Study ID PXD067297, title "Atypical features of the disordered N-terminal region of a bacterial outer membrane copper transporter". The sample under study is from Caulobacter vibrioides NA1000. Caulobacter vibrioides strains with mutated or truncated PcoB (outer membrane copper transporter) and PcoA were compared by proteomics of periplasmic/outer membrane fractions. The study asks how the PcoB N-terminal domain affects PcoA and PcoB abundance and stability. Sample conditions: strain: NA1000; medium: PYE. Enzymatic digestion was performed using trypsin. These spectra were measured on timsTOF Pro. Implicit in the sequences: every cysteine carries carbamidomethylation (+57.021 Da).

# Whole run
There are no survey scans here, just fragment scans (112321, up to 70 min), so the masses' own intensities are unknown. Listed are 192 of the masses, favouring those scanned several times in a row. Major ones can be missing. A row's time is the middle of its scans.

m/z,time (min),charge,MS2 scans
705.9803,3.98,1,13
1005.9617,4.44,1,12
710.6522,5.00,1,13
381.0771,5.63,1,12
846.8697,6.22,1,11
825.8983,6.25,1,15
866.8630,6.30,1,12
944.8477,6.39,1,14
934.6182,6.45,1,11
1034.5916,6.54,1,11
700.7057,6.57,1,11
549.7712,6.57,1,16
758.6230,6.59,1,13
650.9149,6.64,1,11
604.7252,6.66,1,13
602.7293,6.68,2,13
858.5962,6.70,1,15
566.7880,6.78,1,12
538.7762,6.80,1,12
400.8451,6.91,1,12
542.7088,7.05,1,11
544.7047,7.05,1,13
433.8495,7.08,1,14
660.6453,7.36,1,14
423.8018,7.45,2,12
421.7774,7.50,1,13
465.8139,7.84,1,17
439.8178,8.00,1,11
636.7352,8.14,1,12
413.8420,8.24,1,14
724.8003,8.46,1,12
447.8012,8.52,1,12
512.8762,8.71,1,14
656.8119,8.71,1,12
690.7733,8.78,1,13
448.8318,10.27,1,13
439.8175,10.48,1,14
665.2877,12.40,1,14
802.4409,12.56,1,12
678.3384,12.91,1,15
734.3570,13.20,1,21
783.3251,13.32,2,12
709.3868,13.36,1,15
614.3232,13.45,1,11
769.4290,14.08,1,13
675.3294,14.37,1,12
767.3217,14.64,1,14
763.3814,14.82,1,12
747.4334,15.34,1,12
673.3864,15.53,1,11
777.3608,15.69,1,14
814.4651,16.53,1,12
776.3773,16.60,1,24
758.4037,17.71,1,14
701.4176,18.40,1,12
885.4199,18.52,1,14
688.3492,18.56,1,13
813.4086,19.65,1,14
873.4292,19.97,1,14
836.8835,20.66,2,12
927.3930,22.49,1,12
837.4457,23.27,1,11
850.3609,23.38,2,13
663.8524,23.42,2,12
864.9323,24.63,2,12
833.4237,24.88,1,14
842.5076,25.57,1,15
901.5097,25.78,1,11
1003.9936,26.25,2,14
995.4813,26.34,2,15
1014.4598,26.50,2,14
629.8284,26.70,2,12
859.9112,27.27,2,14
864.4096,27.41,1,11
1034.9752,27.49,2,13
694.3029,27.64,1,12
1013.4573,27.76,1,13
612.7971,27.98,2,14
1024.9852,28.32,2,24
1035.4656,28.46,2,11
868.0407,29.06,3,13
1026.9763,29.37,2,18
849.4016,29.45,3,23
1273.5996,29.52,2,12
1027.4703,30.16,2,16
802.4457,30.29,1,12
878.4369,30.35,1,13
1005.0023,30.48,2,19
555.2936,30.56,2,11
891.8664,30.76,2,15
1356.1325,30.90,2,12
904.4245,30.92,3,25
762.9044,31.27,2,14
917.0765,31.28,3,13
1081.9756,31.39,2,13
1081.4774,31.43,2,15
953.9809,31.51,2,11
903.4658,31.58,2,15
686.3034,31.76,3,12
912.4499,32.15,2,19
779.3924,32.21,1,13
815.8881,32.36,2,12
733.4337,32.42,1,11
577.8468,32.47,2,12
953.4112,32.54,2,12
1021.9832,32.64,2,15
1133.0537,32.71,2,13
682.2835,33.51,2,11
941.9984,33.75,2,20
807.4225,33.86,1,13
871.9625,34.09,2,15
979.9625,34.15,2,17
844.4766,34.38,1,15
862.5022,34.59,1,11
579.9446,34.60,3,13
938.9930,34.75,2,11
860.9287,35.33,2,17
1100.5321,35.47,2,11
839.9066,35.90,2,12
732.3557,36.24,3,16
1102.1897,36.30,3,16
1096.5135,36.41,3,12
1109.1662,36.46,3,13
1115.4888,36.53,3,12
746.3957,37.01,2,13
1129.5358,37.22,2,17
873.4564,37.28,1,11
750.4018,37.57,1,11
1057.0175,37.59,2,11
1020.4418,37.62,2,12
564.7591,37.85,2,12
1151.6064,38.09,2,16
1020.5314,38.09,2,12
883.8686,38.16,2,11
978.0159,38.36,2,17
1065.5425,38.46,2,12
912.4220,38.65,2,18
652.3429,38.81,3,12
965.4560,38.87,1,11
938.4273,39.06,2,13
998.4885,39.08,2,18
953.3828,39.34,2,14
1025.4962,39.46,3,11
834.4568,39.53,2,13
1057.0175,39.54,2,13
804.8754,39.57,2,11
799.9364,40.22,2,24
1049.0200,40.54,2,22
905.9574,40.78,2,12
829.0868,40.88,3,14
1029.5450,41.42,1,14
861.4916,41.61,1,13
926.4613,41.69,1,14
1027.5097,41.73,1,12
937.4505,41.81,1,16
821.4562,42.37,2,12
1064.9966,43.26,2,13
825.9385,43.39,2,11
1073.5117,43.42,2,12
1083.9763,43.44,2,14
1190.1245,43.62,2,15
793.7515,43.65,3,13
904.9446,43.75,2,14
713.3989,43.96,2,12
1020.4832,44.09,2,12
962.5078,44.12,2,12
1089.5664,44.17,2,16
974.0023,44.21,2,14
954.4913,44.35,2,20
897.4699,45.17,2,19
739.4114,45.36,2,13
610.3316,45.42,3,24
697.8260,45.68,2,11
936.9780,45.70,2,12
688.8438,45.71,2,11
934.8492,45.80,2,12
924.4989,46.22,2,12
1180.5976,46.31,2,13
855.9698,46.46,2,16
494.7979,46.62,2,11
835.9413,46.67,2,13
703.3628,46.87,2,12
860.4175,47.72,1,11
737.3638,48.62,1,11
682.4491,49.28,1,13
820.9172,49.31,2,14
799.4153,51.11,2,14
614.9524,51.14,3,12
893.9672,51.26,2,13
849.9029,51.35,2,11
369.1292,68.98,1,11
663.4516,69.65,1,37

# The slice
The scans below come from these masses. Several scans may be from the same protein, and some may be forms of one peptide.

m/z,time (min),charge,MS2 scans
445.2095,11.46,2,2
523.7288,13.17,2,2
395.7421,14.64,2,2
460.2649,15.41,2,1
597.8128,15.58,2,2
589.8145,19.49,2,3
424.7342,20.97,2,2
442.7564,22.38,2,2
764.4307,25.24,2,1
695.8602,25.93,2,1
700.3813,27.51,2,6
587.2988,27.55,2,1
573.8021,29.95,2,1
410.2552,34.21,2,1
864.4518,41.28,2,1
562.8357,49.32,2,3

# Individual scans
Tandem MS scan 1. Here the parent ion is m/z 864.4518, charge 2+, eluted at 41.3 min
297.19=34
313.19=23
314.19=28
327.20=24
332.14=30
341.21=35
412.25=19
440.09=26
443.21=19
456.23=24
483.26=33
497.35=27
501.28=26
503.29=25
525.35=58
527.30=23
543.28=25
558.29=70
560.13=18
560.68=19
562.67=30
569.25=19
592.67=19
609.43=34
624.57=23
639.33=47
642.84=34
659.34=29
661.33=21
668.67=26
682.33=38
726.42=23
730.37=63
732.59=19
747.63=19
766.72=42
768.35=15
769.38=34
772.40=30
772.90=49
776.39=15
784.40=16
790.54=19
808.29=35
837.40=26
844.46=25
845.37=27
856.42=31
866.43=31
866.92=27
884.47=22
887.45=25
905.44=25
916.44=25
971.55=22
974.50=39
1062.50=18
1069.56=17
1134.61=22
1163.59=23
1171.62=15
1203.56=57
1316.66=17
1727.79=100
Peptide matches:
1) IAQVLNDMLATPGAEGK (prob. 0.99)
Matched peaks:
558.29  y6
730.37  y8
1203.56  y12
772.90  y15++ 13C
974.50  y10
772.40  y15++
659.34  y7
313.19  b3
412.25  b4
1069.56  b10
1316.66  y13

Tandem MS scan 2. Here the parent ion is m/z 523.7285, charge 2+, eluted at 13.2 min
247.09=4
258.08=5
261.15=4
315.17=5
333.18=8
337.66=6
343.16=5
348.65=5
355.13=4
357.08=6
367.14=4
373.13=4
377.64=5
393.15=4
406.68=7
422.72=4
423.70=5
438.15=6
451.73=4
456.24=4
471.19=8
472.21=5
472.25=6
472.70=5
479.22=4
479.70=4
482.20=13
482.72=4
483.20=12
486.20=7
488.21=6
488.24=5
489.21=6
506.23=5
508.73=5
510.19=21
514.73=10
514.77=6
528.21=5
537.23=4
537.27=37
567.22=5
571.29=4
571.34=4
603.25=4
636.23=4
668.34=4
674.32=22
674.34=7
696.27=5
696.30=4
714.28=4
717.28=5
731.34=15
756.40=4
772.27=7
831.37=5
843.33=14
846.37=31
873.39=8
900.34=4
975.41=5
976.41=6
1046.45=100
Peptide matches:
1) AEDGHGFEGK (prob. 0.99)
Matched peaks:
1046.45  precursor
537.27  y5
846.37  y8
674.32  y6
510.19  b5
731.34  y7
843.33  b8
482.20  a5
514.73  precursor-H2O++
471.19  internal HGFE
488.21  y9++
976.41  y9 13C
696.27  b7-H2O
975.41  y9
315.17  y3-H2O
567.22  b6
355.13  b4-H2O
714.28  b7
900.34  b9
373.13  b4
479.70  y9-NH3++

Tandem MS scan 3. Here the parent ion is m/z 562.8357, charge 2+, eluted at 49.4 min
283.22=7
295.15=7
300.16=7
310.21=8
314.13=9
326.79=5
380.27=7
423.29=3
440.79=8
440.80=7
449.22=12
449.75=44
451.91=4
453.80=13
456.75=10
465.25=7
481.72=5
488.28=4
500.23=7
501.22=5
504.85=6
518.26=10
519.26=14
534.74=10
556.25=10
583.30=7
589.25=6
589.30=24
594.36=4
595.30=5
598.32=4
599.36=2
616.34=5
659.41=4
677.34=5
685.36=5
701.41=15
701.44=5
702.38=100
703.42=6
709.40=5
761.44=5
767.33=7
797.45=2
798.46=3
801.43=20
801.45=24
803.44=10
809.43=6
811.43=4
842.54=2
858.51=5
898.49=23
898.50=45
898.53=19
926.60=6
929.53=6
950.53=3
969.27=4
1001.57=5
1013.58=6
Peptide matches:
1) LLPVIADLDR (prob. 0.99)
Matched peaks:
702.38  y6
898.50  y8
449.75  y8++
589.30  y5
801.45  y7
518.26  y4
310.21  internal LPV
295.15  y5++
501.22  y4-NH3
685.36  y6-NH3
423.29  b4

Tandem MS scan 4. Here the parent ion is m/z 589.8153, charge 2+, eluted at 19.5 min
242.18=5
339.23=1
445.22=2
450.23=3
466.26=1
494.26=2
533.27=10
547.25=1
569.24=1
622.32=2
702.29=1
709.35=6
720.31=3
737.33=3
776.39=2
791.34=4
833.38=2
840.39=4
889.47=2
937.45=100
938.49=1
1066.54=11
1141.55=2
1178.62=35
Peptide matches:
1) IKPMSTATMAK (prob. 0.99)
Matched peaks:
937.45  y9
1178.62  precursor
533.27  y10++
709.35  y7
242.18  b2
840.39  y8
450.23  y4
622.32  y6
339.23  b3

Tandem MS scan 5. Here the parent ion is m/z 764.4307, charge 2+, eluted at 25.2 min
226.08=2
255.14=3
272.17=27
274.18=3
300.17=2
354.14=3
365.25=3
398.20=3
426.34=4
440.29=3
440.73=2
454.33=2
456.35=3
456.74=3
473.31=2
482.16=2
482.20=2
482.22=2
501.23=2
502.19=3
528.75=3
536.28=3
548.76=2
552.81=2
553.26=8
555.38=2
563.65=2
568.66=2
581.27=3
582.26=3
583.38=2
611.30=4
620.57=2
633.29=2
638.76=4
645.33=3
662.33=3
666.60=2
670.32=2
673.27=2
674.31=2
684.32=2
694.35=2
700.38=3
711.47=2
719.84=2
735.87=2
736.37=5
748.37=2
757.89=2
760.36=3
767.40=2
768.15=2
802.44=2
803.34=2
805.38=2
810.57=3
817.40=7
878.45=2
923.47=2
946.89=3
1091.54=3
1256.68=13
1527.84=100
Peptide matches:
1) KLLVEKPGEFDPR (prob. 0.90)
Matched peaks:
1527.84  precursor
272.17  y2
1256.68  b11
255.14  y2-NH3
528.75  y9-H2O++
700.38  y12++
555.38  a5
583.38  b5
454.33  b4
711.47  b6

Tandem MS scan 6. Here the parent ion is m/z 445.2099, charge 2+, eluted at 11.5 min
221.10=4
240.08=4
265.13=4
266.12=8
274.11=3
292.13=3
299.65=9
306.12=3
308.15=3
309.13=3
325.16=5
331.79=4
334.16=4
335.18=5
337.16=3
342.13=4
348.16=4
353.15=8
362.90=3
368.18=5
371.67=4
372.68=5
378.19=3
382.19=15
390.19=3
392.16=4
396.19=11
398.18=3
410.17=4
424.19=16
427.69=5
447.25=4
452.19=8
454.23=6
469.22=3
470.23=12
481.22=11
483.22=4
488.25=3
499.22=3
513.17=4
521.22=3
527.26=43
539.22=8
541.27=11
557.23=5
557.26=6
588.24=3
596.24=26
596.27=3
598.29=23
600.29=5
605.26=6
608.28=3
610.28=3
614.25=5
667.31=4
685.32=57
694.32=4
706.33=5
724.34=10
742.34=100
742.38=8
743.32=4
Peptide matches:
1) FGSAGHADK (prob. 0.99)
Matched peaks:
742.34  y8
685.32  y7
527.26  y5
598.29  y6
470.23  y4
724.34  y8-H2O
299.65  y6++
266.12  internal AGH
334.16  y7-H2O++
743.32  b8
667.31  y7-H2O
371.67  y8++
292.13  b3
610.28  b7-H2O
337.16  internal AGHA

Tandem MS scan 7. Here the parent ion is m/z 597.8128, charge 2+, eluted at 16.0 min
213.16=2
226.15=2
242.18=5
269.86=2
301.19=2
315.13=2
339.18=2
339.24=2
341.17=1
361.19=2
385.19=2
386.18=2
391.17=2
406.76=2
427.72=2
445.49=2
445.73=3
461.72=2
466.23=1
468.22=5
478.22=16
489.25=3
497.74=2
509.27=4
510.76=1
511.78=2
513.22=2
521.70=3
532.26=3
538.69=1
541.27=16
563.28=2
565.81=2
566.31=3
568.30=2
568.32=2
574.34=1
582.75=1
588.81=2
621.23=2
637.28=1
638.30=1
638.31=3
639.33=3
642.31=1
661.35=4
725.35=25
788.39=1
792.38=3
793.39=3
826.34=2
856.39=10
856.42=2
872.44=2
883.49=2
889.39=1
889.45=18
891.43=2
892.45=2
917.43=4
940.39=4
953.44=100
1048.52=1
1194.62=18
Against scan 4, this peptide measures about 16.00 Da heavier. The peaks in common include that scan's b2 and b3. Moved by the same mass: that scan's y4 to 466.23, y6 to 638.31, y7 to 725.35, y8 to 856.39, y9 to 953.44.
Peptide matches:
1) IKPMSTATM[Oxidation]AK (prob. 0.99)
Matched peaks:
953.44  y9
725.35  y7
889.45  y9-CH4SO
1194.62  precursor
541.27  y10++
856.39  y8
468.22  y9-H2O++
242.18  b2
661.35  y7-CH4SO
509.27  y10-CH4SO++
638.31  y6
489.25  b9++
532.26  y10-H2O++
339.24  b3
588.81  precursor-H2O++
1048.52  b10
466.23  y4

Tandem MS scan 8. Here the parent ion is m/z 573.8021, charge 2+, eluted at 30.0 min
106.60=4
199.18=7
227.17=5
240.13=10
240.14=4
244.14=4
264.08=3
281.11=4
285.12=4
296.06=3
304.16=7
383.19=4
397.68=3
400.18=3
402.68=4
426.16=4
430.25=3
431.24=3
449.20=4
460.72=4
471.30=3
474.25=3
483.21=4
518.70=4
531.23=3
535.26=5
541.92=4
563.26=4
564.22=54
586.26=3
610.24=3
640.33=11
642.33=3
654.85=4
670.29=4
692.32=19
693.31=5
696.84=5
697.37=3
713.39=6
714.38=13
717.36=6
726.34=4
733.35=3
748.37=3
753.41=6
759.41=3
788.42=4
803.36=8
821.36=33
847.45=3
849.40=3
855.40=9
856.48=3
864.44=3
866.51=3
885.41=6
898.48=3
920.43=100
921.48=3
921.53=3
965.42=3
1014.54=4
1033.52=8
Peptide matches:
1) LLVEKPGEFD (prob. 0.99)
Matched peaks:
920.43  y8
564.22  y5
821.36  y7
692.32  y6
1033.52  y9
199.18  a2
227.17  b2
460.72  y8++
281.11  y2

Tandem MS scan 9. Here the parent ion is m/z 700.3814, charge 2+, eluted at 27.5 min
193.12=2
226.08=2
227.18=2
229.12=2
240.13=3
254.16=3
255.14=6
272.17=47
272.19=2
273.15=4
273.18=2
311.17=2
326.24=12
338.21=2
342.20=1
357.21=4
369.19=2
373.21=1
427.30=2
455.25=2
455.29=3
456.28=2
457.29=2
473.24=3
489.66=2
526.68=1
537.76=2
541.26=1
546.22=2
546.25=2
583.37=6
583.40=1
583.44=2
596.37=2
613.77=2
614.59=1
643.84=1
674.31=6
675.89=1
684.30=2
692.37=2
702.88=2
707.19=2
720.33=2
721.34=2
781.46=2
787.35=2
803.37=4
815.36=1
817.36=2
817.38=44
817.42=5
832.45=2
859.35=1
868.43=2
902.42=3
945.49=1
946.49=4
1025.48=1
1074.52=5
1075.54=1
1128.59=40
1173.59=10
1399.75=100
Against scan 5, the neutral mass is about 128.10 Da lighter. Recurring here: that scan's y2. Shifted by that mass: scan 5's b4 to 326.24 (b3 here), b5 to 455.29 (b4 here), b6 to 583.37 (b5 here), b11 to 1128.59 (b10 here).
Peptide matches:
1) LLVEKPGEFDPR (prob. 0.99)
Matched peaks:
1399.75  precursor
272.17  y2
817.38  y7
1128.59  b10
326.24  b3
1173.59  y10
255.14  y2-NH3
583.37  b5
1074.52  y9
254.16  y2-H2O
473.24  y8++
455.29  b4
227.18  b2
229.12  internal VE
369.19  y3-H2O
720.33  y6
537.76  y9++
643.84  y11++
945.49  y8
342.20  internal LVE

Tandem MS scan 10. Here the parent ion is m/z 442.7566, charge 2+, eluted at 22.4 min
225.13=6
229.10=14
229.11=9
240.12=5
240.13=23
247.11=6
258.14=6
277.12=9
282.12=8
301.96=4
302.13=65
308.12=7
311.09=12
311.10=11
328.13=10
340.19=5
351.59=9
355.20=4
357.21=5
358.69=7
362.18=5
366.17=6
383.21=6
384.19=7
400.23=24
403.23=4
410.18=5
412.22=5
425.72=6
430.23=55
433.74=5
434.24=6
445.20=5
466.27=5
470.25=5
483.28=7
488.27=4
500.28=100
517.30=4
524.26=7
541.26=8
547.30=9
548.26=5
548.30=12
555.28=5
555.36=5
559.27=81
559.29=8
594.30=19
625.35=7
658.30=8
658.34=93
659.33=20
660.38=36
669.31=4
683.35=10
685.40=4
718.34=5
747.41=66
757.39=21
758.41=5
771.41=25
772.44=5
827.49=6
Relative to scan 8, the neutral mass is about 262.09 Da lighter. Shifted by that mass: scan 8's y5 to 302.13 (y3 here), y6 to 430.23 (y4 here), y7 to 559.27 (y5 here), y8 to 658.34 (y6 here).
Peptide matches:
1) LLVEKPGE (prob. 0.99)
Matched peaks:
658.34  y6
559.27  y5
302.13  y3
430.23  y4
541.26  y5-H2O
434.24  precursor-NH3++
357.21  internal VEK
412.22  y4-H2O
355.20  internal EKP

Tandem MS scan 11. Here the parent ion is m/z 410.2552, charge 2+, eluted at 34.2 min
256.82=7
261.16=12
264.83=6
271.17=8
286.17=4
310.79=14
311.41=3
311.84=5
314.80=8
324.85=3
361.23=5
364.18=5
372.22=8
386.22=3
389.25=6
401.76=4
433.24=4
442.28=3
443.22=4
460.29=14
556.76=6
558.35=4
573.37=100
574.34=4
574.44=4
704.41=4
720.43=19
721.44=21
Peptide matches:
1) VFLATLR (prob. 0.99)
Matched peaks:
573.37  y5
720.43  y6
460.29  y4
372.22  y3-NH3
389.25  y3
286.17  internal LAT
433.24  internal FLAT
442.28  y4-H2O

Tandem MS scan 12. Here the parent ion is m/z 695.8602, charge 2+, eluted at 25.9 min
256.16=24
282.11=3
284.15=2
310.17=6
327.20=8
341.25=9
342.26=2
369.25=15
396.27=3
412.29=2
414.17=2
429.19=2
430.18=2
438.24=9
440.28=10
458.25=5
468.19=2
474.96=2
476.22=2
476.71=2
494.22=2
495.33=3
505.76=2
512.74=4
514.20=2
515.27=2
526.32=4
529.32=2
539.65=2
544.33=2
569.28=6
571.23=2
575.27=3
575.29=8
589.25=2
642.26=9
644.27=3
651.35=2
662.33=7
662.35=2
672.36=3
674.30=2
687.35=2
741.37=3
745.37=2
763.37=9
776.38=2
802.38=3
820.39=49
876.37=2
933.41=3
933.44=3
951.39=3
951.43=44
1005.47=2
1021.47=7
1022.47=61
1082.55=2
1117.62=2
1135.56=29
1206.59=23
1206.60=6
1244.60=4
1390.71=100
Peptide matches:
1) ALAIAMGTSHGAYK (prob. 0.99)
Matched peaks:
1390.71  precursor
1022.47  y10
820.39  y8
951.43  y9
1135.56  y11
256.16  b3
369.25  b4
440.28  b5
438.24  y4
763.37  y7
575.29  y5
662.33  y6
310.17  y2
1206.60  y12
1244.60  b13
933.44  y9-H2O
802.38  y8-H2O
412.29  a5
476.22  y9++
651.35  y13-H2O++
745.37  y7-H2O
505.76  b11++
687.35  precursor-NH3++

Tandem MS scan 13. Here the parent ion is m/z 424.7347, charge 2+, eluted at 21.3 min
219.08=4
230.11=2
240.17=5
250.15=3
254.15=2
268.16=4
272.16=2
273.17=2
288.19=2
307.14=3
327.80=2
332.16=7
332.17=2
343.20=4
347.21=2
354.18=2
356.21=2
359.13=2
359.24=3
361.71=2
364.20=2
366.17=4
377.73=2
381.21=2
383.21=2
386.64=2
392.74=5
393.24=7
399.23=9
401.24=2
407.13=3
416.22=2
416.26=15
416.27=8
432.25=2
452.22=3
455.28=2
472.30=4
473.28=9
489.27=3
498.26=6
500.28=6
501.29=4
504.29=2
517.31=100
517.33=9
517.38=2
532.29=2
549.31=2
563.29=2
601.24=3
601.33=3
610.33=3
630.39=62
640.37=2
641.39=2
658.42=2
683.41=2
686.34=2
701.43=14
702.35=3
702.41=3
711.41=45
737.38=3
Peptide matches:
1) M[Oxidation]AITGAIR (prob. 0.99)
Matched peaks:
517.31  y5
630.39  y6
416.26  y4
701.43  y7
399.23  y4-NH3
332.16  b3
500.28  y5-NH3
392.74  precursor-CH4SO++
219.08  b2
343.20  internal AITG
359.24  y3
416.22  precursor-NH3++
272.16  internal ITG
683.41  y7-H2O

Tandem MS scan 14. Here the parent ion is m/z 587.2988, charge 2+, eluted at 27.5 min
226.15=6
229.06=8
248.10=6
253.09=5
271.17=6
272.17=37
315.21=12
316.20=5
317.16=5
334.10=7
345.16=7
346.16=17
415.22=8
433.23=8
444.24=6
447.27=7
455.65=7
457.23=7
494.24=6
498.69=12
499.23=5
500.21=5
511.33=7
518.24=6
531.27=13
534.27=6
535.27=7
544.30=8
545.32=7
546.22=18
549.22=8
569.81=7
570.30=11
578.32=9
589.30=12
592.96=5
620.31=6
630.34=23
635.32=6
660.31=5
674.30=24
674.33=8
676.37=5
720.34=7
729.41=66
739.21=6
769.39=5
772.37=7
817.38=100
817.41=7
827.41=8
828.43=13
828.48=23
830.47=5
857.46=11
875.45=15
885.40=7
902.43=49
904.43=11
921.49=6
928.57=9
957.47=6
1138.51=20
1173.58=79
Relative to scan 9, the neutral mass is about 226.17 Da lighter. Recurring here: that scan's y2, y6 and y7. Moved by the same mass: that scan's b10 to 902.43 (b8 here).
Peptide matches:
1) VEKPGEFDPR (prob. 0.65)
Matched peaks:
817.38  y7
1173.58  precursor
902.43  b8
272.17  y2
546.22  internal PGEFD
885.40  b8-NH3
720.34  y6
534.27  y4
769.39  b7-H2O

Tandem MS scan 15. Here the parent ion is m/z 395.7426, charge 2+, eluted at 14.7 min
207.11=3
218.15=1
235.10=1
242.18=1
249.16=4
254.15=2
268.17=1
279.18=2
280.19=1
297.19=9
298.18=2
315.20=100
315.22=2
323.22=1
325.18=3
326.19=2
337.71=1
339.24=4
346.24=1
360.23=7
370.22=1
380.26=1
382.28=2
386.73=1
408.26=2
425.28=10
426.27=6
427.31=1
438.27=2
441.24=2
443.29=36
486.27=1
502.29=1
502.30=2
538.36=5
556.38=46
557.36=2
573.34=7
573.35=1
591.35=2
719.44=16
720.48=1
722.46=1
Peptide matches:
1) AYLKPAK (prob. 0.99)
Matched peaks:
315.20  y3
556.38  y5
443.29  y4
719.44  y6
425.28  y4-H2O
297.19  y3-H2O
573.34  b5
360.23  y6++
426.27  y4-NH3
339.24  internal LKP
207.11  a2
298.18  y3-NH3
218.15  y2
235.10  b2
242.18  internal LK

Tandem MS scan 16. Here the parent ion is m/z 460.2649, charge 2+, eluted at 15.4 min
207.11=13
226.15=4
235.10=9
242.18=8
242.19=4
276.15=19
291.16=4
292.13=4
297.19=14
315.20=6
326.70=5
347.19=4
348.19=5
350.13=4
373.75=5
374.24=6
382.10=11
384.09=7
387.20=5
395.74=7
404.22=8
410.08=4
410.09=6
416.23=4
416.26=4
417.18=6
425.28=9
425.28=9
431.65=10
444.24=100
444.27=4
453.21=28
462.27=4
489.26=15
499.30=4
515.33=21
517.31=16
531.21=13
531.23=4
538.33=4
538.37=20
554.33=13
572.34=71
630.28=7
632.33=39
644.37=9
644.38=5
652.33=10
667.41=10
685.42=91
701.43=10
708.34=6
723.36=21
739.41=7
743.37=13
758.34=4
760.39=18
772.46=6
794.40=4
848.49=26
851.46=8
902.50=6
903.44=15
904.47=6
Against scan 15, this peptide measures about 129.04 Da heavier. Recurring here: scan 15's b2. Shifted by that mass: scan 15's y2 to 347.19 (y3 here), y3 to 444.24 (y4 here), y4 to 572.34 (y5 here), y5 to 685.42 (y6 here), y6 to 848.49 (y7 here).
Peptide matches:
1) AYLKPAKE (prob. 0.99)
Matched peaks:
444.24  y4
685.42  y6
572.34  y5
848.49  y7
297.19  internal KPA
554.33  y5-H2O
207.11  a2
667.41  y6-H2O
425.28  internal KPAK
644.37  b6
235.10  b2
772.46  b7
348.19  b3
416.23  y7-NH3++
347.19  y3
242.19  internal LK

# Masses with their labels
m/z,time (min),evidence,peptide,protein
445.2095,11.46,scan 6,FGSAGHADK,"Fructose-1,6-bisphosphate aldolase (A0A0H3CBD8)"
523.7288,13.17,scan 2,AEDGHGFEGK,"Fructose-1,6-bisphosphate aldolase (A0A0H3CBD8)"
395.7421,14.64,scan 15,AYLKPAK,"Fructose-1,6-bisphosphate aldolase (A0A0H3CBD8)"
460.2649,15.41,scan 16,AYLKPAKE,"Fructose-1,6-bisphosphate aldolase (A0A0H3CBD8)"
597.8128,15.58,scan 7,IKPMSTATM[Oxidation]AK,"Fructose-1,6-bisphosphate aldolase (A0A0H3CBD8)"
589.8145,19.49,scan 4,IKPMSTATMAK,"Fructose-1,6-bisphosphate aldolase (A0A0H3CBD8)"
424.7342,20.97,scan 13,M[Oxidation]AITGAIR,"Fructose-1,6-bisphosphate aldolase (A0A0H3CBD8)"
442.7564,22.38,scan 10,LLVEKPGE,"Fructose-1,6-bisphosphate aldolase (A0A0H3CBD8)"
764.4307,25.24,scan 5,KLLVEKPGEFDPR,"Fructose-1,6-bisphosphate aldolase (A0A0H3CBD8)"
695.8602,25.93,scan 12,ALAIAMGTSHGAYK,"Fructose-1,6-bisphosphate aldolase (A0A0H3CBD8)"
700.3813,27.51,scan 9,LLVEKPGEFDPR,"Fructose-1,6-bisphosphate aldolase (A0A0H3CBD8)"
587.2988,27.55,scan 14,VEKPGEFDPR (uncertain),"Fructose-1,6-bisphosphate aldolase (A0A0H3CBD8), if the peptide is right"
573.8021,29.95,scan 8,LLVEKPGEFD,"Fructose-1,6-bisphosphate aldolase (A0A0H3CBD8)"
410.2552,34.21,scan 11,VFLATLR,pulD
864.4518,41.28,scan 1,IAQVLNDMLATPGAEGK,pulD
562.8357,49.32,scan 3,LLPVIADLDR,pulD

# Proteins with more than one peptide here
- Scans 1, 3 and 11: 3 peptides of Type II secretion pathway protein D (pulD, A0A0H3C3Y1). These scans cover residues 85-91, 201-217 and 246-255 of its 687 residues.
- Scans 2, 4, 5, 6, 7, 8, 9, 10, 12, 13, 15 and 16: 11 peptides of Fructose-1,6-bisphosphate aldolase (CCNA_03360, A0A0H3CBD8). These scans cover residues 156-165, 189-202, 282-310 and 323-342 of its 363 residues. Scan 14 may belong here too.